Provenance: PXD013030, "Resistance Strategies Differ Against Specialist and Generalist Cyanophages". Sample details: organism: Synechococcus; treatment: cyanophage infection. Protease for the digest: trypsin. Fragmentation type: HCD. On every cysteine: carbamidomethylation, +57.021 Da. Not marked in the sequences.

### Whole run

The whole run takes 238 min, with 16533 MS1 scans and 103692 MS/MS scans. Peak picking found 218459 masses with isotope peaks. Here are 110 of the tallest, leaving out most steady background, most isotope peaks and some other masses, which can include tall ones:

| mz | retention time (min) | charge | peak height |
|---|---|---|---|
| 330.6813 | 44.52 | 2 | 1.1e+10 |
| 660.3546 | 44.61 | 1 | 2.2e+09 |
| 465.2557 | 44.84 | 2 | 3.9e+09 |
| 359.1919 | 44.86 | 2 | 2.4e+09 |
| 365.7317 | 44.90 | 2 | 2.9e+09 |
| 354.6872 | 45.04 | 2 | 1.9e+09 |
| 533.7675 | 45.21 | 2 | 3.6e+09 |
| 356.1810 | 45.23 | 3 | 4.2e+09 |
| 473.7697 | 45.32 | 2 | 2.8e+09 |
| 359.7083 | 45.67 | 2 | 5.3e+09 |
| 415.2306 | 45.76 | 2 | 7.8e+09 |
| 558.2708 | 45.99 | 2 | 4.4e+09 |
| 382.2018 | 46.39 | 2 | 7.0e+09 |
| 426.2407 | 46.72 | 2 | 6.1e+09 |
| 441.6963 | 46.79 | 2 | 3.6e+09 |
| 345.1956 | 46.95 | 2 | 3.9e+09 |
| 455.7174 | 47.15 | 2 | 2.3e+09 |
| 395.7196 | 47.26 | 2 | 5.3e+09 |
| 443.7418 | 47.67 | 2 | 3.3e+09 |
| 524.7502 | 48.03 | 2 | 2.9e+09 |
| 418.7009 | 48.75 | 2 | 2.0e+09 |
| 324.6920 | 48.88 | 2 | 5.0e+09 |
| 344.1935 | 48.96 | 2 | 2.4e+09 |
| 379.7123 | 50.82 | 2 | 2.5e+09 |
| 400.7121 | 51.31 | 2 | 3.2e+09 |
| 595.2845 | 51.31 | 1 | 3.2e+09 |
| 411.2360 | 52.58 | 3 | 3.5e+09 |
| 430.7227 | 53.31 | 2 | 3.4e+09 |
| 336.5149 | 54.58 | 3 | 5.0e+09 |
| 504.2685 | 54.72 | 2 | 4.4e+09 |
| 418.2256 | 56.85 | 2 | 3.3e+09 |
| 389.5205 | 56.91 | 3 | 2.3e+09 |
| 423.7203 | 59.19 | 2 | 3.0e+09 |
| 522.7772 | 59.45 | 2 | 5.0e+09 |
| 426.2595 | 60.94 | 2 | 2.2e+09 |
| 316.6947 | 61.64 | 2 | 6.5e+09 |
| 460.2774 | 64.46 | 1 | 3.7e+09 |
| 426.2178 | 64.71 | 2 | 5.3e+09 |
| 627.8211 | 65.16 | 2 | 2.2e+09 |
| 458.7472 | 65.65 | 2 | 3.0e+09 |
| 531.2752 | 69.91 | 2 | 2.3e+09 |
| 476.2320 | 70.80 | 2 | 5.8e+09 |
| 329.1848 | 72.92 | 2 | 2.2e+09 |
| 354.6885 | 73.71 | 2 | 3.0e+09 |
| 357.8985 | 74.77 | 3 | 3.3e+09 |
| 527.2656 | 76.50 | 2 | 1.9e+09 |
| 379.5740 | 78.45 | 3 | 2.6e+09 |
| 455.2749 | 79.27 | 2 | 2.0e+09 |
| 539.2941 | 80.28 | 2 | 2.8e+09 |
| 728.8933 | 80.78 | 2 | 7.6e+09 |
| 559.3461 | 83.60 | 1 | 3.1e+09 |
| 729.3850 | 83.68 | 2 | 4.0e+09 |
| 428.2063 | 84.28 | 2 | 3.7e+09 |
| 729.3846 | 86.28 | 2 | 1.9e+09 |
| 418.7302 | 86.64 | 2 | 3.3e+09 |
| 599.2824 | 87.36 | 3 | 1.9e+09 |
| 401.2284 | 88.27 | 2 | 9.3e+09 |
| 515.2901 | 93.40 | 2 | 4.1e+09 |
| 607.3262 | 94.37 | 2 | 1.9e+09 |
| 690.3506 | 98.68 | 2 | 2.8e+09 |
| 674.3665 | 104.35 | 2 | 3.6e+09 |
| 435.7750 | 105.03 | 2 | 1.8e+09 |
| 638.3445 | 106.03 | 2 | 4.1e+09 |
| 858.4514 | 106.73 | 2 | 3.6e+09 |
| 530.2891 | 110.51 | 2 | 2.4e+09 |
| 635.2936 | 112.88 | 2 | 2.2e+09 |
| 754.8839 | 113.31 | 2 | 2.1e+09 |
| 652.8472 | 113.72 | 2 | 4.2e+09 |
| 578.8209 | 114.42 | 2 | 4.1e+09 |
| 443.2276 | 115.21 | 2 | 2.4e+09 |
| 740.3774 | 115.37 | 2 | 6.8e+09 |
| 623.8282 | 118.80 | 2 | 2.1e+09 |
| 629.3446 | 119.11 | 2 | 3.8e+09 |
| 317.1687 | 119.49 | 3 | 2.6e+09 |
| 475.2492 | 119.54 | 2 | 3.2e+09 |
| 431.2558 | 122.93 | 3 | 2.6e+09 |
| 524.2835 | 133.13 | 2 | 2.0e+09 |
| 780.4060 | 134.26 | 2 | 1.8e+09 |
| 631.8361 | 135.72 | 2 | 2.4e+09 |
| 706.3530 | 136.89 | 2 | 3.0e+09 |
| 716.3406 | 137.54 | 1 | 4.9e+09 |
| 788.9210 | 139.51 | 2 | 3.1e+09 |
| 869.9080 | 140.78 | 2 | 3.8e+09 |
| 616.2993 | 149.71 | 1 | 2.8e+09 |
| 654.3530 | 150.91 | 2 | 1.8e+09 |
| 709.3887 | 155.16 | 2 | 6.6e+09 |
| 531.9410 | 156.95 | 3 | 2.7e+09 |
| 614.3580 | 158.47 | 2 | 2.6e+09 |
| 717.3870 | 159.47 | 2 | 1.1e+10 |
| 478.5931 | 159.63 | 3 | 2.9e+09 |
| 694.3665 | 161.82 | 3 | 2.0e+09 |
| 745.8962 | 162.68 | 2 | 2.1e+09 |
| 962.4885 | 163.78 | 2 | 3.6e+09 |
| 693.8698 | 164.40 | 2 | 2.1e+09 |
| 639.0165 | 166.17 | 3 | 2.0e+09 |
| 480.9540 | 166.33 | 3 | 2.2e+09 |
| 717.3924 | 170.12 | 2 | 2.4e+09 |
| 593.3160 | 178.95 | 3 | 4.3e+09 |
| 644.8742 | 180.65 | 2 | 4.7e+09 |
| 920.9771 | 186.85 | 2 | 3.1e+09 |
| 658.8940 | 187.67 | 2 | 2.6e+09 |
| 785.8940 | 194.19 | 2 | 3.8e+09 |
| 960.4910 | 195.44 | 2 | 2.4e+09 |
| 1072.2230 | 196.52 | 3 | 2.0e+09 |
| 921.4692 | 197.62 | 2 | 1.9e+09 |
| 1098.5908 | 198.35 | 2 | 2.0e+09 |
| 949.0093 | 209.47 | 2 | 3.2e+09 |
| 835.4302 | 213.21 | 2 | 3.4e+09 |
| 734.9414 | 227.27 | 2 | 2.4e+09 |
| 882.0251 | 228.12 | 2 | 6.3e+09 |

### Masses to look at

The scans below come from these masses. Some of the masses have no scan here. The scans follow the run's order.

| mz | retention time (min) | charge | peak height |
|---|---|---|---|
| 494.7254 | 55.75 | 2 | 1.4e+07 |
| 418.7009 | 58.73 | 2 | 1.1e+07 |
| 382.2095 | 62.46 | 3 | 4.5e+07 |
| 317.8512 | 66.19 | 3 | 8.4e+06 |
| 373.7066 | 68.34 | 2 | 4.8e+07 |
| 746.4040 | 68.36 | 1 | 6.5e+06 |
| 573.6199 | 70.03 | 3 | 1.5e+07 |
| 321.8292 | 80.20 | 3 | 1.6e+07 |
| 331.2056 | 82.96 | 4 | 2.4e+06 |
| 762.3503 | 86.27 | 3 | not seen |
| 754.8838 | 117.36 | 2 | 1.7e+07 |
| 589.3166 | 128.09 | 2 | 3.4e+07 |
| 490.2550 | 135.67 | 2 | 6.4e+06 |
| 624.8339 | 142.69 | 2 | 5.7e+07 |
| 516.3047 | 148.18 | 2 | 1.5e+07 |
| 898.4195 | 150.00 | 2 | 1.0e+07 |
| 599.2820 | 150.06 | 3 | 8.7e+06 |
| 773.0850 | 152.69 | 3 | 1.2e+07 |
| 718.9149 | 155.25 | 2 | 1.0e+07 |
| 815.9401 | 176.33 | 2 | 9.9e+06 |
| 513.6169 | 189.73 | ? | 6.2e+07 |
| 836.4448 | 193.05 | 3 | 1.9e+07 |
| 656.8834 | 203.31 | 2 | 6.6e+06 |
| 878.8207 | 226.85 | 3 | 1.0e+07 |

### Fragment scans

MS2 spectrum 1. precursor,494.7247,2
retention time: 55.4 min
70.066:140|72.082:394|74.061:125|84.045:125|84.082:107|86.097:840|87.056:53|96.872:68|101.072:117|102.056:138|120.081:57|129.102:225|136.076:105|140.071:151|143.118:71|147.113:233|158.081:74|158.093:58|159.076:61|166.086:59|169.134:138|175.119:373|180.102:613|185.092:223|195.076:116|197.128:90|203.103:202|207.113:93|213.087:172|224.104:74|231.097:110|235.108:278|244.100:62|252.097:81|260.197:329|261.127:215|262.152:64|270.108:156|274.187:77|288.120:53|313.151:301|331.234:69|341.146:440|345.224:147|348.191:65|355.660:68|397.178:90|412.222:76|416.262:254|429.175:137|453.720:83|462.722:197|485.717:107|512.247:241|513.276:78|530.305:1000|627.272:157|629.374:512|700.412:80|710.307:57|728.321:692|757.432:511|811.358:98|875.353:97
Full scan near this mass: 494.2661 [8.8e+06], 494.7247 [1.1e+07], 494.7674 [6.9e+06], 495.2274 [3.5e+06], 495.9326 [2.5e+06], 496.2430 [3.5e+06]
Fragment assignments: {"74.061": "immonium T", "86.097": "immonium L/I", "136.076": "immonium Y", "158.093": "y1-NH3", "175.119": "y1", "197.128": "b2-CH4SO", "261.127": "b2", "262.152": "y2", "355.660": "y6-H2O^2+", "429.175": "y7-H2O^2+", "462.722": "precursor-CH4SO^2+", "485.717": "precursor-H2O^2+", "512.247": "y4", "627.272": "y5", "710.307": "y6-H2O", "728.321": "y6", "811.358": "y7-CH4SO", "875.353": "y7"}
Top hit: LM(ox)TDSYSR
Estimated probability: 99%
Alternatives: none close

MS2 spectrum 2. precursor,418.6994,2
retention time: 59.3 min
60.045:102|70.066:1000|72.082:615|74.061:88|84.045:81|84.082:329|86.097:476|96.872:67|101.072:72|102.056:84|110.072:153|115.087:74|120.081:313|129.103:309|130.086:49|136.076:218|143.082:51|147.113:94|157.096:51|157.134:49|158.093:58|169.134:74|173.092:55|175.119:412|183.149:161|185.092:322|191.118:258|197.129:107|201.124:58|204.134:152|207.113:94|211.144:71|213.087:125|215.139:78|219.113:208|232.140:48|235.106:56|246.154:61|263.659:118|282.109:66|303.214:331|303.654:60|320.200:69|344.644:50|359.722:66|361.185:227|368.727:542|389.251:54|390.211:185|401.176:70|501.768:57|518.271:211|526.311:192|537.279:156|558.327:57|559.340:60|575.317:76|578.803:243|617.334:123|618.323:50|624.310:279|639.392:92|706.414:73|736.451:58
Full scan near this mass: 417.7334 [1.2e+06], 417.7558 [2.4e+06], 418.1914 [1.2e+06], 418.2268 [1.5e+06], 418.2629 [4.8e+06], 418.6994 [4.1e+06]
Fragment assignments: {"60.045": "immonium S", "70.066": "immonium P", "84.045": "immonium Q-NH3", "101.072": "immonium Q", "120.081": "immonium F", "158.093": "y1-NH3", "175.119": "y1", "185.092": "a2", "213.087": "b2", "282.109": "b3-H2O", "303.654": "y5-H2O^2+", "361.185": "y6^2+", "390.211": "y3", "537.279": "y4", "624.310": "y5"}
Top hit: DPSFSQR
Estimated probability: 98%
Alternatives: none close
Looks chimeric with: VPLHTLR [z=2] - b2 197.129, y3 389.251, y4 526.311, y5 639.392, y6 736.451

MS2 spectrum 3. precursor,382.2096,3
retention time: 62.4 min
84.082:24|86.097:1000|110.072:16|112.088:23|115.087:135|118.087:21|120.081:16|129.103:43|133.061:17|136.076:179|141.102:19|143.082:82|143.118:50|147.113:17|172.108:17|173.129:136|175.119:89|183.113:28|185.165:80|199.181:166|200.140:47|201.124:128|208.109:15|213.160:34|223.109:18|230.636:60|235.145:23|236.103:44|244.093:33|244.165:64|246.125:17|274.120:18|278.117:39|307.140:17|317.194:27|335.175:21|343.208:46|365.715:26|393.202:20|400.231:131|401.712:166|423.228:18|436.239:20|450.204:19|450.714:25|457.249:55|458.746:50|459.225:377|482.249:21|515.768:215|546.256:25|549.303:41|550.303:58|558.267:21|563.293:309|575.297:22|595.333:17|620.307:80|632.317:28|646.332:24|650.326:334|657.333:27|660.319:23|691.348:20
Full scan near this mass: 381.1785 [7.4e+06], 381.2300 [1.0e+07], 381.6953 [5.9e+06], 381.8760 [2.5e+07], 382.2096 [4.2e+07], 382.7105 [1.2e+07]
Fragment assignments: {"86.097": "immonium L/I", "112.088": "immonium R-NH3", "175.119": "y1", "199.181": "a2", "230.636": "y3^2+", "244.093": "internal-DQ", "393.202": "y6-NH3^2+", "401.712": "y6^2+", "450.714": "y7-NH3^2+", "459.225": "y7^2+", "515.768": "y8^2+", "558.267": "y4-NH3", "657.333": "y5-NH3"}
Top hit: LIDQVDRER isolated at M+1
Estimated probability: 99%
Alternatives: none close

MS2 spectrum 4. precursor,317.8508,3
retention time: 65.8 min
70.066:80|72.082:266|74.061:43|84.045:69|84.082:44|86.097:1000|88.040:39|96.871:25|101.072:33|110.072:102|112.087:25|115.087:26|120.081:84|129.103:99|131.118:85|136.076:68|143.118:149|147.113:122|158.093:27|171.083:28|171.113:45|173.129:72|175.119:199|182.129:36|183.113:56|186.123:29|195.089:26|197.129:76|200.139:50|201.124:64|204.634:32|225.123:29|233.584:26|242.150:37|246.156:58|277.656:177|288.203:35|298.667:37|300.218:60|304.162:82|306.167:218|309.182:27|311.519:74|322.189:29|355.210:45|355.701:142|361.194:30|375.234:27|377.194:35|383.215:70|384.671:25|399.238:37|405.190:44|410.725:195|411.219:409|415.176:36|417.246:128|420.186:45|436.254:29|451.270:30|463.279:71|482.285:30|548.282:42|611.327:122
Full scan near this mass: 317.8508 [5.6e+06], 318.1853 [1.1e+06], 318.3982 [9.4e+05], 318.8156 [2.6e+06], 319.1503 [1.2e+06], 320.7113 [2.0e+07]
Fragment assignments: {"72.082": "immonium V", "84.045": "immonium E-H2O", "86.097": "immonium L/I", "110.072": "immonium H", "112.087": "immonium R-NH3", "158.093": "y1-NH3", "175.119": "y1", "225.123": "b2-H2O", "246.156": "y2", "298.667": "y5^2+", "355.210": "y6^2+", "383.215": "y3", "482.285": "y4"}
Top hit: EILNVHAR
Estimated probability: 99%
Alternatives: none close

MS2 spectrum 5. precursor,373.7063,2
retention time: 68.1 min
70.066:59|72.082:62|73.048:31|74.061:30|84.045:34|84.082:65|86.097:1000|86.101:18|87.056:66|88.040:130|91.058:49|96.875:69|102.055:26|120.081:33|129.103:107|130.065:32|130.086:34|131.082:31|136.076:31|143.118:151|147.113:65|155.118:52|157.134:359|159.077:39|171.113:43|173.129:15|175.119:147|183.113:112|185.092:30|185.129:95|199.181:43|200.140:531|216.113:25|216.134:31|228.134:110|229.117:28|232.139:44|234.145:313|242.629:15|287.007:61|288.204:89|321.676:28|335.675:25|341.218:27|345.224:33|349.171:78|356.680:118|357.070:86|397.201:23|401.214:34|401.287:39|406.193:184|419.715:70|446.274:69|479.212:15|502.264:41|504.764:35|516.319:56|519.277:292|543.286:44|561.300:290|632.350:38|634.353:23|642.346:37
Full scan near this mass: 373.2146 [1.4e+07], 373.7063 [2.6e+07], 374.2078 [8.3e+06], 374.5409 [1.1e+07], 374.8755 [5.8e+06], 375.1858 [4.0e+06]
Fragment assignments: {"84.082": "immonium K-NH3", "86.097": "immonium L/I", "87.056": "a1", "129.103": "y1-H2O", "130.086": "y1-NH3", "143.118": "internal-LG-CO", "147.113": "y1", "171.113": "internal-LG", "200.140": "a2", "216.134": "y2-H2O", "228.134": "b2", "234.145": "y2", "341.218": "b3", "349.171": "y3", "406.193": "y4", "519.277": "y5"}
Top hit: NLLGN(deam)SK
Estimated probability: 99%
Alternatives: none close

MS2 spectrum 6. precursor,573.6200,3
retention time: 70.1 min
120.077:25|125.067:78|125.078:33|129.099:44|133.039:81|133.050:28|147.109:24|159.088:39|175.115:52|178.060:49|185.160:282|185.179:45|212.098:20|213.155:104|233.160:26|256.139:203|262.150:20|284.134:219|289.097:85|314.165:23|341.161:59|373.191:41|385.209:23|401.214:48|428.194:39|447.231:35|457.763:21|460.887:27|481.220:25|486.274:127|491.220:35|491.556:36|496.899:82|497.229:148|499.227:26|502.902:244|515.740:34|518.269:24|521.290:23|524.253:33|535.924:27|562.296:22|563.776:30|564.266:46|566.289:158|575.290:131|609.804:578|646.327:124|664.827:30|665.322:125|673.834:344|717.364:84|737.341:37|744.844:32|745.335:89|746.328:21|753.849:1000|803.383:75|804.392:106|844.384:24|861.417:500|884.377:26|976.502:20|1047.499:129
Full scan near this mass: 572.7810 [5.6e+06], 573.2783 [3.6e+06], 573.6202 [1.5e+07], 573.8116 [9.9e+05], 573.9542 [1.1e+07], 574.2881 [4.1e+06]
Fragment assignments: {"262.150": "y2", "289.097": "internal-CQ", "373.191": "b3", "457.763": "y9^2+", "486.274": "y10^2+", "502.902": "y14^3+", "535.924": "y15^3+", "566.289": "y11^2+", "609.804": "y12^2+", "664.827": "y13-H2O^2+", "665.322": "y13-NH3^2+", "673.834": "y13^2+", "744.844": "y14-H2O^2+", "745.335": "y14-NH3^2+", "753.849": "y14^2+", "803.383": "y15^2+"}
Top hit: LVCQSCGLAAGSRPSR
Estimated probability: 99%
Alternatives: none close

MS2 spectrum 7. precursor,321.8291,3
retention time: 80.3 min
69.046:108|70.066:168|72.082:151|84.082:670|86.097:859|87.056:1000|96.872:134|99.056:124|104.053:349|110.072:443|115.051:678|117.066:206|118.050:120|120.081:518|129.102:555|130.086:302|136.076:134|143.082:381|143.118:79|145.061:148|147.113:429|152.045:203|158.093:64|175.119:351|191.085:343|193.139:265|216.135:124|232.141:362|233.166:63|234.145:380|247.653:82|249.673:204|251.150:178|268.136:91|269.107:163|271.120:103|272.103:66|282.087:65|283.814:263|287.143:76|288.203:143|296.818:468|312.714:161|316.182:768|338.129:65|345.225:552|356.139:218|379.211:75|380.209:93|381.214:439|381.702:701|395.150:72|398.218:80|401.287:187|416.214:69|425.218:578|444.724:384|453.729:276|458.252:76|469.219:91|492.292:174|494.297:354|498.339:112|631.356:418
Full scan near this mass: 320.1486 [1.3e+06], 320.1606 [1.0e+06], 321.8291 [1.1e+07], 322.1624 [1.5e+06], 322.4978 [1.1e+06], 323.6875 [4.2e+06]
Fragment assignments: {"84.082": "immonium K-NH3", "86.097": "immonium L/I", "87.056": "a2", "104.053": "immonium M", "110.072": "immonium H", "115.051": "b2", "117.066": "internal-GS-CO", "120.081": "immonium F", "129.102": "y1-H2O", "130.086": "y1-NH3", "145.061": "internal-GS", "147.113": "y1", "216.135": "y2-H2O", "234.145": "y2", "247.653": "y4^2+", "251.150": "internal-HL", "269.107": "internal-MH", "283.814": "y7^3+", "316.182": "y5^2+", "338.129": "internal-SMH-H2O", "356.139": "internal-SMH", "381.214": "y3", "381.702": "y6^2+", "398.218": "internal-HLF", "416.214": "y7-H2O^2+", "425.218": "y7^2+", "444.724": "y8-H2O^2+", "453.729": "y8^2+", "494.297": "y4", "631.356": "y5"}
Top hit: GGSMHLFSK
Estimated probability: 99%
Alternatives: none close

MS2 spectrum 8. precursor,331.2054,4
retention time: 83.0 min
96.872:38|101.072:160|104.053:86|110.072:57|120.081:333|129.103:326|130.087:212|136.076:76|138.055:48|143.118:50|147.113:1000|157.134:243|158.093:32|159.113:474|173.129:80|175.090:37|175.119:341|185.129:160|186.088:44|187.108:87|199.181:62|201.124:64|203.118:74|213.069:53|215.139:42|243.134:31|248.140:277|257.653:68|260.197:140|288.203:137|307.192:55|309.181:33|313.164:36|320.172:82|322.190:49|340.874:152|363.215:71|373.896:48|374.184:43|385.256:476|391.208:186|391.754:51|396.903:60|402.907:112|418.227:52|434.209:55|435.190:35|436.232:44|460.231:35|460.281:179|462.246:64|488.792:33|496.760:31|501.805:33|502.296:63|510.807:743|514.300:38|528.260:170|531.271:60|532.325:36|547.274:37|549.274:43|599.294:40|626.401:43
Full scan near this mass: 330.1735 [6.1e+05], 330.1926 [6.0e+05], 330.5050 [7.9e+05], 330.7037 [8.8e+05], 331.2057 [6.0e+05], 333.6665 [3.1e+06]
Fragment assignments: {"101.072": "immonium Q", "110.072": "immonium H", "158.093": "y1-NH3", "173.129": "a2", "175.119": "y1", "201.124": "b2", "288.203": "y2", "307.192": "y7^3+", "340.874": "y8^3+", "373.896": "y9^3+", "391.754": "y6^2+", "402.907": "y10^3+", "460.281": "y7^2+", "501.805": "y8-H2O^2+", "502.296": "y8-NH3^2+", "510.807": "y8^2+", "626.401": "y5"}
Top hit: LSVTHRPQLLR isolated at M+2
Estimated probability: 99%
Alternatives: none close

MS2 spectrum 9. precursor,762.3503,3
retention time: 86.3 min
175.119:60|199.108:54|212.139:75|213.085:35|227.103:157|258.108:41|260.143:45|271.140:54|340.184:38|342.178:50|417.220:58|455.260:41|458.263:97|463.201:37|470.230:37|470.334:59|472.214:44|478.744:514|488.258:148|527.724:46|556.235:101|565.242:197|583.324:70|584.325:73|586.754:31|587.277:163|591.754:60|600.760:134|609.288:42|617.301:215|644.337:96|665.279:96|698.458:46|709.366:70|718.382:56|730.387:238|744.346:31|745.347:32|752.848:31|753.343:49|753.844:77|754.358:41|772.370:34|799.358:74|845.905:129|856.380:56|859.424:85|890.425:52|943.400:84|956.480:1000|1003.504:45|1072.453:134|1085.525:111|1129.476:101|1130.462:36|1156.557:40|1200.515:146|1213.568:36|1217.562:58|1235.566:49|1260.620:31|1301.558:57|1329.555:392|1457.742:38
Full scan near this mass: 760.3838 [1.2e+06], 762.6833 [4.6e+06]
Fragment assignments: {"175.119": "y1", "199.108": "internal-EP-CO", "213.085": "internal-PD", "227.103": "internal-EP", "258.108": "internal-EGA", "340.184": "internal-PEI", "417.220": "y4", "463.201": "b9-H2O^2+", "470.230": "y9-NH3^2+", "472.214": "b9^2+", "478.744": "y9^2+", "488.258": "y5", "527.724": "b10-H2O^2+", "556.235": "b11-H2O^2+", "565.242": "b11^2+", "587.277": "b5", "591.754": "b12-H2O^2+", "600.760": "b12^2+", "617.301": "y6", "665.279": "b13^2+", "730.387": "y7", "799.358": "b7", "856.380": "b8", "859.424": "y8", "956.480": "y9", "1072.453": "b10", "1085.525": "y10", "1129.476": "b11", "1156.557": "y11", "1200.515": "b12", "1213.568": "y12", "1301.558": "a13", "1329.555": "b13"}
Top hit: TAREEPDGSEGAEPEIEANAGR
Estimated probability: 99%
Alternatives: none close

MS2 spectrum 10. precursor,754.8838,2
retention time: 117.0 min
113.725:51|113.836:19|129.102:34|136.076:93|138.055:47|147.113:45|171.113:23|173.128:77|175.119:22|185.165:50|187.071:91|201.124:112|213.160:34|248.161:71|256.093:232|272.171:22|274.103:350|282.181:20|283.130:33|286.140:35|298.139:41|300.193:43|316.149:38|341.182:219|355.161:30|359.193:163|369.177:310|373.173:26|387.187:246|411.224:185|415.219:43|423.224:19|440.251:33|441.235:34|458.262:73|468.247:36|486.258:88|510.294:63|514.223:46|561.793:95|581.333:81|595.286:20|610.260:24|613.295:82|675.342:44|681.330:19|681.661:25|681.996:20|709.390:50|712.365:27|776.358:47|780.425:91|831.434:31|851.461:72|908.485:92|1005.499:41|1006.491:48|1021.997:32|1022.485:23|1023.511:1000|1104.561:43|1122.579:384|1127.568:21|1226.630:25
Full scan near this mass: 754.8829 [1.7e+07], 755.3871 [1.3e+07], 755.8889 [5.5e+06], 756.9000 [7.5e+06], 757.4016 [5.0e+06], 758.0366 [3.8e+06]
Fragment assignments: {"129.102": "y1-H2O", "136.076": "immonium Y", "147.113": "y1", "171.113": "internal-AV", "173.128": "internal-SL-CO", "185.165": "internal-LV-CO", "187.071": "b2", "201.124": "internal-SL", "213.160": "internal-LV", "248.161": "y2", "256.093": "b3-H2O", "274.103": "b3", "282.181": "internal-SLV-H2O", "298.139": "internal-DSL-H2O", "300.193": "internal-SLV", "316.149": "internal-DSL", "359.193": "a4", "369.177": "b4-H2O", "387.187": "b4", "411.224": "y3", "415.219": "internal-DSLV", "458.262": "a5", "468.247": "b5-H2O", "486.258": "b5", "510.294": "y4", "561.793": "y11^2+", "581.333": "y5", "709.390": "y6", "780.425": "y7", "851.461": "y8", "908.485": "y9", "1005.499": "y10-H2O", "1006.491": "y10-NH3", "1023.511": "y10", "1104.561": "y11-H2O", "1122.579": "y11"}
Top hit: ADSLVN(deam)GAAQAVYTK
Estimated probability: 99%
Alternatives: none close

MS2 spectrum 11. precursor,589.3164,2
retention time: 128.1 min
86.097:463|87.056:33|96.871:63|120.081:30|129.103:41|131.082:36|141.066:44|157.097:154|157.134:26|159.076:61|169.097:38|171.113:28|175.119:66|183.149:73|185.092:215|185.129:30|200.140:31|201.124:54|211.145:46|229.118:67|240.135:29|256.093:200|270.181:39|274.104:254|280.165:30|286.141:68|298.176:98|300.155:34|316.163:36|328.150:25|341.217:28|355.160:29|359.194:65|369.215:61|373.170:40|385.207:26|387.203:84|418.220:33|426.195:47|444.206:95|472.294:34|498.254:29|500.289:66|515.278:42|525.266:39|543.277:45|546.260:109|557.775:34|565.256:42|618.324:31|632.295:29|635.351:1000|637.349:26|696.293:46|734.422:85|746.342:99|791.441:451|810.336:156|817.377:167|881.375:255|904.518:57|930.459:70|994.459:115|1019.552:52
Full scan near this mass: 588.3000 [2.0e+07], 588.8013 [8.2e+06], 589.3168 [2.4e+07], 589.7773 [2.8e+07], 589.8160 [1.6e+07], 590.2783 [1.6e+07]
Fragment assignments: {"86.097": "immonium L/I", "129.103": "internal-GV-CO", "131.082": "a2", "141.066": "b2-H2O", "157.097": "internal-GV", "159.076": "b2", "171.113": "internal-LG", "175.119": "y1", "183.149": "internal-PL-CO", "201.124": "internal-DL-CO", "211.145": "internal-PL", "229.118": "internal-DL", "256.093": "b3-H2O", "270.181": "internal-LGV", "274.104": "b3", "286.141": "internal-DLG", "373.170": "internal-SDLG", "385.207": "internal-DLGV", "426.195": "b5-H2O", "444.206": "b5", "525.266": "b6-H2O", "543.277": "b6", "618.324": "y5-NH3", "635.351": "y5", "734.422": "y6", "791.441": "y7", "904.518": "y8", "1019.552": "y9"}
Top hit: ASDLGVPLYSR
Estimated probability: 99%
Alternatives: none close

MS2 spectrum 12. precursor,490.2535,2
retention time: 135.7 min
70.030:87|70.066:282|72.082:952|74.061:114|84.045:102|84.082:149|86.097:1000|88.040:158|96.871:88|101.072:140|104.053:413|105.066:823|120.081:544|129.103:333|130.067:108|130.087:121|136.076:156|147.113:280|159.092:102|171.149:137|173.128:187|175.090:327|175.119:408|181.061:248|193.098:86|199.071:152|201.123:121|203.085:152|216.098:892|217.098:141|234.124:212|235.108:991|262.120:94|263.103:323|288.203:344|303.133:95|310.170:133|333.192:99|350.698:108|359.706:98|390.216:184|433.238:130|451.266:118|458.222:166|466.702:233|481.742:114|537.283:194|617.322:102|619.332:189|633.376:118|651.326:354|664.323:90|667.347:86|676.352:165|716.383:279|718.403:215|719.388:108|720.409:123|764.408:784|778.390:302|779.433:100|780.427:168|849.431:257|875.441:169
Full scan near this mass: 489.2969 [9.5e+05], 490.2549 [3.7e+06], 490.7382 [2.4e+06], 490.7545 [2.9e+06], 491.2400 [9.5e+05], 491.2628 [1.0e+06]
Fragment assignments: {"84.045": "immonium Q-NH3", "84.082": "immonium K-NH3", "86.097": "immonium L/I", "101.072": "immonium Q", "120.081": "immonium F", "129.103": "y1-H2O", "130.087": "y1-NH3", "147.113": "y1", "159.092": "immonium W", "199.071": "b2-NH3", "216.098": "b2", "333.192": "y2", "390.216": "y3", "481.742": "precursor-NH3^2+", "537.283": "y4", "651.326": "y5", "764.408": "y6", "875.441": "y7-NH3"}
Top hit: SQINFGWK
Estimated probability: 99%
Alternatives: none close

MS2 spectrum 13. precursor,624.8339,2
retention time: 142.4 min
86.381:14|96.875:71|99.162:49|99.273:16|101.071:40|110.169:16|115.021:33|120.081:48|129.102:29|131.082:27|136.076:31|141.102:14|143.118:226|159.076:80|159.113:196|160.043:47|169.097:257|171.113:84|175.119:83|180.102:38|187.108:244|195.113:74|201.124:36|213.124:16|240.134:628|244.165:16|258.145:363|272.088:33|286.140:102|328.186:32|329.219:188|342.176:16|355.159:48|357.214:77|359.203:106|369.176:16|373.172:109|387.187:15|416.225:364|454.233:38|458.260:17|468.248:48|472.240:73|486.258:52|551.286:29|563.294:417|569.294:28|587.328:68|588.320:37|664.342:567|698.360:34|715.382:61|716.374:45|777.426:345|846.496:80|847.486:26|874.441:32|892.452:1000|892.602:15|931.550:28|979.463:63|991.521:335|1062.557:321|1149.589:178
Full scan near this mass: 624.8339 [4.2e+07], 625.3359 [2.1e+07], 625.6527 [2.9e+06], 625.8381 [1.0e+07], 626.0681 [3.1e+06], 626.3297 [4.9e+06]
Fragment assignments: {"120.081": "immonium F", "131.082": "internal-SA-CO", "143.118": "internal-AV-CO", "159.076": "internal-SA", "159.113": "a2", "169.097": "b2-H2O", "171.113": "internal-AV", "175.119": "y1", "187.108": "b2", "240.134": "b3-H2O", "258.145": "b3", "286.140": "internal-AVD", "328.186": "internal-VDL", "329.219": "a4", "342.176": "y3-NH3", "357.214": "b4", "359.203": "y3", "373.172": "internal-SAVD", "416.225": "y4", "454.233": "b5-H2O", "472.240": "b5", "563.294": "y5", "664.342": "y6", "777.426": "y7", "874.441": "y8-H2O", "892.452": "y8", "991.521": "y9", "1062.557": "y10", "1149.589": "y11"}
Top hit: VSAVDLTFGPSR
Estimated probability: 99%
Alternatives: none close

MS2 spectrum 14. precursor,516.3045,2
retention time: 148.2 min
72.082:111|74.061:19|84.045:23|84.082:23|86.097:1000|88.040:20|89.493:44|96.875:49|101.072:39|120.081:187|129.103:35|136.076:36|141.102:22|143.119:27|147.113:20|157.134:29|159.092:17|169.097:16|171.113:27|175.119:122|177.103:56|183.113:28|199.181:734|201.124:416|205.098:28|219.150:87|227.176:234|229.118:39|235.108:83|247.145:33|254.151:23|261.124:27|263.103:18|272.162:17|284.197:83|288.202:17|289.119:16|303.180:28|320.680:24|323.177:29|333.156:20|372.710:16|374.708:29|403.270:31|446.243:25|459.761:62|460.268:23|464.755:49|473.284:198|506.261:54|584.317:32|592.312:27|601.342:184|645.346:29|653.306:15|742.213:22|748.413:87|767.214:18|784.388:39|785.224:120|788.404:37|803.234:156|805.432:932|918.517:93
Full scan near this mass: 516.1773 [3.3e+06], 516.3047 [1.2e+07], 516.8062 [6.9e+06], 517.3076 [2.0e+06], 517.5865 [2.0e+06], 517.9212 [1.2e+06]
Fragment assignments: {"84.045": "immonium Q-NH3", "86.097": "immonium L/I", "101.072": "immonium Q", "120.081": "immonium F", "143.119": "internal-LG-CO", "171.113": "internal-LG", "175.119": "y1", "177.103": "internal-GF-CO", "199.181": "a2", "205.098": "internal-GF", "227.176": "b2", "284.197": "b3", "303.180": "y2", "333.156": "internal-GFQ", "374.708": "y6^2+", "446.243": "internal-LGFQ", "459.761": "y8^2+", "473.284": "y4", "584.317": "y5-NH3", "601.342": "y5", "748.413": "y6", "788.404": "y7-NH3", "805.432": "y7", "918.517": "y8"}
Top hit: LLGFQGLQR
Estimated probability: 99%
Alternatives: none close

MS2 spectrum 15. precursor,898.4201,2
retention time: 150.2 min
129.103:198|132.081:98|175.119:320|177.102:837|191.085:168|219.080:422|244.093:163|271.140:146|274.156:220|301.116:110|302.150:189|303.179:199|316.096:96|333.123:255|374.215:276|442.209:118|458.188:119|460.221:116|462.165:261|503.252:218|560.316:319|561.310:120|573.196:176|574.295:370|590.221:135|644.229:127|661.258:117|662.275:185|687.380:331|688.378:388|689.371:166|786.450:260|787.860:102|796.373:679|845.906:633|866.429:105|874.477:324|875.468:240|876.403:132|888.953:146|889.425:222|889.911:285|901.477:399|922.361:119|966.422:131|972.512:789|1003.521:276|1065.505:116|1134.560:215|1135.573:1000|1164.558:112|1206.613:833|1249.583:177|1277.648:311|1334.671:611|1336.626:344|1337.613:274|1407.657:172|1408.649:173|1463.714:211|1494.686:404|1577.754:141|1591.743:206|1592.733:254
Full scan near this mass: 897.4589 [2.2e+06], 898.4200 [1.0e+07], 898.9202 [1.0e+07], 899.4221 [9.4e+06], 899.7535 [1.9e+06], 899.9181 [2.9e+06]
Fragment assignments: {"175.119": "y1", "191.085": "a2", "219.080": "b2", "244.093": "internal-NE", "301.116": "internal-NEG", "303.179": "y2", "316.096": "b3-NH3", "333.123": "b3", "374.215": "y3", "462.165": "b4", "573.196": "b6-NH3", "574.295": "y5", "590.221": "b6", "644.229": "b7-NH3", "661.258": "b7", "687.380": "y6", "786.450": "y7", "889.911": "precursor-NH3^2+", "901.477": "y8", "972.512": "y9", "1135.573": "y10", "1206.613": "y11", "1277.648": "y12", "1334.671": "y13", "1463.714": "y14", "1577.754": "y15"}
Top hit: M(ox)ANEGAAYADVLAEAQR
Estimated probability: 99%
Alternatives: none close

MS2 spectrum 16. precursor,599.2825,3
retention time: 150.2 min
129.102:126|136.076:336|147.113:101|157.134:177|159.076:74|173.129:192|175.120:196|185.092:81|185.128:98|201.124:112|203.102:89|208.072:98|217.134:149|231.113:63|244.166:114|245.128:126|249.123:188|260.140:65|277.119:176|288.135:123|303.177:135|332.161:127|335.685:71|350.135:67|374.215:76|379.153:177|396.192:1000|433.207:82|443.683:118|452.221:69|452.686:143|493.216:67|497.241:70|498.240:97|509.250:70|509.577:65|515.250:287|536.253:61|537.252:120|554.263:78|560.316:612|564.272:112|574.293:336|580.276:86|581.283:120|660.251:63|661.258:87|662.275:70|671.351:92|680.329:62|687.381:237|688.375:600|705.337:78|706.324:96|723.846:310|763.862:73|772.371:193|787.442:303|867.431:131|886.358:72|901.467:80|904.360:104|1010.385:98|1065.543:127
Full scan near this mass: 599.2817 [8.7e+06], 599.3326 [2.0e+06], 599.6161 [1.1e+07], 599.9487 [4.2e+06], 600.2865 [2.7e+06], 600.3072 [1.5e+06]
The same neutral mass as scan 15, in a different charge state and at about the same time. Shared peaks include that scan's b7, y1, y2, y3, y5, y6 and y8.
Fragment assignments: {"136.076": "immonium Y", "175.120": "y1", "303.177": "y2", "335.685": "y6-NH3^2+", "350.135": "internal-YAD", "374.215": "y3", "574.293": "y5", "661.258": "b7", "687.381": "y6", "723.846": "y14-NH3^2+", "901.467": "y8", "1010.385": "b10"}
Top hit: M(ox)ANEGAAYADVLAEAQR
Estimated probability: 99%
Alternatives: none close

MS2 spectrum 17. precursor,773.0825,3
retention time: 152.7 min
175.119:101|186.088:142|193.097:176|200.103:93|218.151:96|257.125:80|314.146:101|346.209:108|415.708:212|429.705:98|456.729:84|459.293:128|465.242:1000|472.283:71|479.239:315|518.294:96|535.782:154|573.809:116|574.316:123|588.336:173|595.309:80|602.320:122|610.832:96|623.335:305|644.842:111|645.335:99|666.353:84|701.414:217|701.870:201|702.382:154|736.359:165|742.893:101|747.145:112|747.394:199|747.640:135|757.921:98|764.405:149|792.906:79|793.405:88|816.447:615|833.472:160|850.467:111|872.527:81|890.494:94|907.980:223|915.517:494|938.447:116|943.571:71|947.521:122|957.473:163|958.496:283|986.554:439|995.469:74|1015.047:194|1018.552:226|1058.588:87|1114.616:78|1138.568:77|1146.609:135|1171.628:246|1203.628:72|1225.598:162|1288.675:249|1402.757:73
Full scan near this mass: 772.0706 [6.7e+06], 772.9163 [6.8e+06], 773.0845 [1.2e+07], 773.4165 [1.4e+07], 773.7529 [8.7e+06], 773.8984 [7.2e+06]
Fragment assignments: {"186.088": "internal-QG", "200.103": "internal-AQ", "218.151": "y2", "257.125": "internal-GAQ", "314.146": "internal-QGQ", "346.209": "y3", "459.293": "y4", "573.809": "b11^2+", "588.336": "y5", "602.320": "b12^2+", "623.335": "b5", "666.353": "b13^2+", "701.414": "y6", "701.870": "b14^2+", "702.382": "b6-H2O", "742.893": "y15^2+", "816.447": "y7", "833.472": "b7", "890.494": "b8", "915.517": "y8", "947.521": "b9", "986.554": "y9", "1018.552": "b10", "1114.616": "y10", "1146.609": "b11", "1171.628": "y11", "1203.628": "b12"}
Top hit: IMIHQPLGGAQGQAVDIEIQAK
Estimated probability: 99%
Alternatives: none close

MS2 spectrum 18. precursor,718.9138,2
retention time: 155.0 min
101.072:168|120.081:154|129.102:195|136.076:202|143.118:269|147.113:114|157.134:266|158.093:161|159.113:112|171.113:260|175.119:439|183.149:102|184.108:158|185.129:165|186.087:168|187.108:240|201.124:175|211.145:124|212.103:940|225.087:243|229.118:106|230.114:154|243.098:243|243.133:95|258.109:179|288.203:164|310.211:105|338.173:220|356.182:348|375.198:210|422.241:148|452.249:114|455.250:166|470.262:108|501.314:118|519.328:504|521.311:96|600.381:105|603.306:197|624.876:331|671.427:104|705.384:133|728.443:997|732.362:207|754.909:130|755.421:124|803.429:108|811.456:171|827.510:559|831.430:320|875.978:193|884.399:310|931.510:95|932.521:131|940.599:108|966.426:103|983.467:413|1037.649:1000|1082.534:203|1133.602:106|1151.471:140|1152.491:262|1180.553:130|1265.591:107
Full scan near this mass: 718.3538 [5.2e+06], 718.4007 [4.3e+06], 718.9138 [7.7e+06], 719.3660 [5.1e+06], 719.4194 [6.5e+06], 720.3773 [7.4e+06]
Fragment assignments: {"158.093": "y1-NH3", "175.119": "y1", "310.211": "internal-PLV", "422.241": "internal-PNPL", "501.314": "y4", "519.328": "y10^2+", "521.311": "internal-PNPLV", "600.381": "y5", "624.876": "y12^2+", "671.427": "y6", "728.443": "y7", "827.510": "y8", "940.599": "y9", "1037.649": "y10"}
Top hit: TSPNPLVGAVVLNR
Estimated probability: 99%
Alternatives: none close

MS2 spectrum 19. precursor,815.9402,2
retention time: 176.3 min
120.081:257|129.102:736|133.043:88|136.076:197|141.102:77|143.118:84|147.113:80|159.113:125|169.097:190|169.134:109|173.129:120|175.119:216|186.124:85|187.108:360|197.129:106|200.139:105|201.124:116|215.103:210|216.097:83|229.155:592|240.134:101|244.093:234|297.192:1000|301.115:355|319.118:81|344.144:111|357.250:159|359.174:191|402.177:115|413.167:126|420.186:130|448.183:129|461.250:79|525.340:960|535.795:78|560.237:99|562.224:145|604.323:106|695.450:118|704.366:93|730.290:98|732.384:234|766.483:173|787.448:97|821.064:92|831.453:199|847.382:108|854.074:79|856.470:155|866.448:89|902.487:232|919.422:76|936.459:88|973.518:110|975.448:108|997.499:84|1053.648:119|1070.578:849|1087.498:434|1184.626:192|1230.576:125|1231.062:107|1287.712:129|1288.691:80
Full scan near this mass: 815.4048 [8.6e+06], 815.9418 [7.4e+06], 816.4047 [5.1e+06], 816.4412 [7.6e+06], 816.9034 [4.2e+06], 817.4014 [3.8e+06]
Fragment assignments: {"120.081": "immonium F", "187.108": "a2", "215.103": "b2", "229.155": "y2", "297.192": "internal-PAK", "344.144": "b3", "357.250": "y3", "413.167": "b4-H2O", "525.340": "y5", "560.237": "b5-H2O", "695.450": "y7", "766.483": "y8", "847.382": "b8-H2O", "975.448": "b10-H2O"}
Top hit: DVESFSTVAGIPAKPL
Estimated probability: 99%
Alternatives: none close

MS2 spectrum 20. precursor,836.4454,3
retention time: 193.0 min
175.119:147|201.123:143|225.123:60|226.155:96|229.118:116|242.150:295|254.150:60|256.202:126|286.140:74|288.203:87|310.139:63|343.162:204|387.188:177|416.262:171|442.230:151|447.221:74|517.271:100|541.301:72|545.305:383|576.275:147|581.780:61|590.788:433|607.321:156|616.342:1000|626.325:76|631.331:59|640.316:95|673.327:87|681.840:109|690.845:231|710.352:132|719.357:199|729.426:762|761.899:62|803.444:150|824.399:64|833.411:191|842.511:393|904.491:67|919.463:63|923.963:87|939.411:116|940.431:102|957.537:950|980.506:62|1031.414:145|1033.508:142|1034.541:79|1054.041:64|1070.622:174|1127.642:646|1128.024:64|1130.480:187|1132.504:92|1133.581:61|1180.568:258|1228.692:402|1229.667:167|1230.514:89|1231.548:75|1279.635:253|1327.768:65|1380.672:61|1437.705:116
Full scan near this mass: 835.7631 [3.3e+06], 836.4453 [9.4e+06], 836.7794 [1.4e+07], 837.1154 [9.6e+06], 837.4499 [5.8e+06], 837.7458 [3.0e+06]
Fragment assignments: {"175.119": "y1", "201.123": "internal-VT", "225.123": "b2-NH3", "229.118": "internal-VE", "242.150": "b2", "286.140": "internal-GID", "288.203": "y2", "387.188": "internal-TGID", "416.262": "y3", "442.230": "internal-IAEQ", "517.271": "b9^2+", "545.305": "y4", "581.780": "b10-H2O^2+", "590.788": "b10^2+", "607.321": "b5", "616.342": "y5", "640.316": "b11^2+", "673.327": "internal-PVTEM(ox)V", "681.840": "b12-H2O^2+", "690.845": "b12^2+", "710.352": "b13-H2O^2+", "719.357": "b13^2+", "729.426": "y6", "803.444": "b7", "833.411": "b15^2+", "842.511": "y7", "904.491": "b8", "957.537": "y8", "1070.622": "y9", "1127.642": "y10", "1180.568": "b10", "1228.692": "y11", "1279.635": "b11", "1327.768": "y12", "1380.672": "b12", "1437.705": "b13"}
Top hit: IQVEHPVTEM(ox)VTGIDLIAEQLR
Estimated probability: 99%
Alternatives: none close

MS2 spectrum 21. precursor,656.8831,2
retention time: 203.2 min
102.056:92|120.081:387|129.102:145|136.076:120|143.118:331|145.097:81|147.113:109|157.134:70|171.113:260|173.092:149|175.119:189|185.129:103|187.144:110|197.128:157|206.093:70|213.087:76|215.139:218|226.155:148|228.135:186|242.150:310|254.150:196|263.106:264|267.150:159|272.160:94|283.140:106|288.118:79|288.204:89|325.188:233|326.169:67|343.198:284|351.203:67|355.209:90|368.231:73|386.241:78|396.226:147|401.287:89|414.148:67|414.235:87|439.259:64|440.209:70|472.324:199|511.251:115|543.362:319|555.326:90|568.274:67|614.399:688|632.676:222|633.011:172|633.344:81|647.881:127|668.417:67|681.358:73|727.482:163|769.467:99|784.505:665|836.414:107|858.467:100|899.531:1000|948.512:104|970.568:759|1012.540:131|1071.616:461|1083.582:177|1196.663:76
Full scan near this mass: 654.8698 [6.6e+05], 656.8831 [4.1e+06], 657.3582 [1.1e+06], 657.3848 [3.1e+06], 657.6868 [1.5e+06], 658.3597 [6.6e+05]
Fragment assignments: {"145.097": "internal-TA-CO", "157.134": "internal-LA-CO", "173.092": "internal-TA", "175.119": "y1", "185.129": "internal-LA", "187.144": "internal-LT-CO", "197.128": "internal-LT-H2O", "215.139": "internal-LT", "242.150": "b3", "254.150": "internal-GLT-H2O", "272.160": "internal-GLT", "288.118": "internal-TAD", "288.204": "y2", "325.188": "b4-H2O", "343.198": "b4", "386.241": "a5", "396.226": "b5-H2O", "401.287": "y3", "414.235": "b5", "472.324": "y4", "511.251": "b6-H2O", "543.362": "y5", "568.274": "b7-H2O", "614.399": "y6", "647.881": "precursor-H2O^2+", "681.358": "b8-H2O", "727.482": "y7", "784.505": "y8", "899.531": "y9", "970.568": "y10", "1071.616": "y11"}
Top hit: AGLTADGLAAALLR
Estimated probability: 99%
Alternatives: none close
Looks chimeric with: VAGMTLAELANETLSLHAK [z=3] - y1 147.113, b2 171.113, b3 228.135, y3 355.209, y5 555.326, y9 1012.540, y10 1083.582, y11 1196.663

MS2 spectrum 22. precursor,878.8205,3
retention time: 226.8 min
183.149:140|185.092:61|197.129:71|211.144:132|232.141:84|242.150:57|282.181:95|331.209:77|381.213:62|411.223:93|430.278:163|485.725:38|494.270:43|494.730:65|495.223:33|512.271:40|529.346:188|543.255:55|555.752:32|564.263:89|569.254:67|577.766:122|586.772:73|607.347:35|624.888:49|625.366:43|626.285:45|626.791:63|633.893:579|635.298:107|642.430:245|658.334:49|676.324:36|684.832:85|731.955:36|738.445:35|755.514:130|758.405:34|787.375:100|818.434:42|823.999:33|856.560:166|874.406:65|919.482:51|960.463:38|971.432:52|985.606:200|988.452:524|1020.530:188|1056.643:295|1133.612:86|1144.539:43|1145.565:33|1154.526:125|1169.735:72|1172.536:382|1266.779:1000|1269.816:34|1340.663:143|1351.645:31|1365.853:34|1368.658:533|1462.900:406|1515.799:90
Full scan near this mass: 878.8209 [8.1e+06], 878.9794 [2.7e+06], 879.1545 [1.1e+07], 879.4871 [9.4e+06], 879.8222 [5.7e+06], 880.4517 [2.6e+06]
Fragment assignments: {"183.149": "internal-PL-CO", "185.092": "internal-PS", "197.129": "internal-PV", "211.144": "internal-PL", "232.141": "y2", "282.181": "internal-PLA", "331.209": "y3", "381.213": "internal-PSPV", "411.223": "internal-PLAE", "430.278": "y4", "485.725": "b8-H2O^2+", "494.730": "b8^2+", "512.271": "internal-PLAET", "529.346": "y5", "543.255": "b9^2+", "577.766": "b10-H2O^2+", "586.772": "b10^2+", "607.347": "internal-PVPLAE", "624.888": "y12-H2O^2+", "626.791": "b11-NH3^2+", "633.893": "y12^2+", "635.298": "b11^2+", "642.430": "y6", "658.334": "b5", "676.324": "b12-NH3^2+", "684.832": "b12^2+", "731.955": "y14^2+", "755.514": "y7", "787.375": "b6", "823.999": "y16^2+", "856.560": "y8", "874.406": "b7", "960.463": "a8", "971.432": "b8-NH3", "985.606": "y9", "988.452": "b8", "1056.643": "y10", "1144.539": "a10", "1154.526": "b10-H2O", "1169.735": "y11", "1172.536": "b10", "1266.779": "y12", "1340.663": "a12", "1365.853": "y13", "1368.658": "b12", "1462.900": "y14"}
Top hit: VRECLESNPSPVPLAETLLVVVGR
Estimated probability: 99%
Alternatives: none close
Looks chimeric with: LQGPDLITTWCLLAR [z=2] - b2 242.150, y6 818.434, y7 919.482, y8 1020.530, y9 1133.612, y13 1515.799

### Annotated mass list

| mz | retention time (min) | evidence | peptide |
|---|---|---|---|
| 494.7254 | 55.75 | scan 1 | LM(ox)TDSYSR |
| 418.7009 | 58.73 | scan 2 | DPSFSQR |
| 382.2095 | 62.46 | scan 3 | LIDQVDRER isolated at M+1 |
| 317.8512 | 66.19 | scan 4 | EILNVHAR |
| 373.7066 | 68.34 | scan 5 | NLLGN(deam)SK |
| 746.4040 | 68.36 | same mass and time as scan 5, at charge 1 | NLLGN(deam)SK |
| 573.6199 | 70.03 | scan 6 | LVCQSCGLAAGSRPSR |
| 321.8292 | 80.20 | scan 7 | GGSMHLFSK |
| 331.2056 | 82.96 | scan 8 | LSVTHRPQLLR isolated at M+2 |
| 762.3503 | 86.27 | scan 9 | TAREEPDGSEGAEPEIEANAGR |
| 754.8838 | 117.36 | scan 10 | ADSLVN(deam)GAAQAVYTK |
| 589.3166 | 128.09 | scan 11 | ASDLGVPLYSR |
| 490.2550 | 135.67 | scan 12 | SQINFGWK |
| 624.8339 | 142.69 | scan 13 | VSAVDLTFGPSR |
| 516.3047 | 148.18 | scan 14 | LLGFQGLQR |
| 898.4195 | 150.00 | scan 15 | M(ox)ANEGAAYADVLAEAQR |
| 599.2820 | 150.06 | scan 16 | M(ox)ANEGAAYADVLAEAQR |
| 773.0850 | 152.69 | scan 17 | IMIHQPLGGAQGQAVDIEIQAK |
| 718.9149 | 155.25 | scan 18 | TSPNPLVGAVVLNR |
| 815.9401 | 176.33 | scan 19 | DVESFSTVAGIPAKPL |
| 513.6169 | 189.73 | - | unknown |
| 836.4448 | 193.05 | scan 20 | IQVEHPVTEM(ox)VTGIDLIAEQLR |
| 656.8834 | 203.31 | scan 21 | AGLTADGLAAALLR |
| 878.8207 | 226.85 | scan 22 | VRECLESNPSPVPLAETLLVVVGR |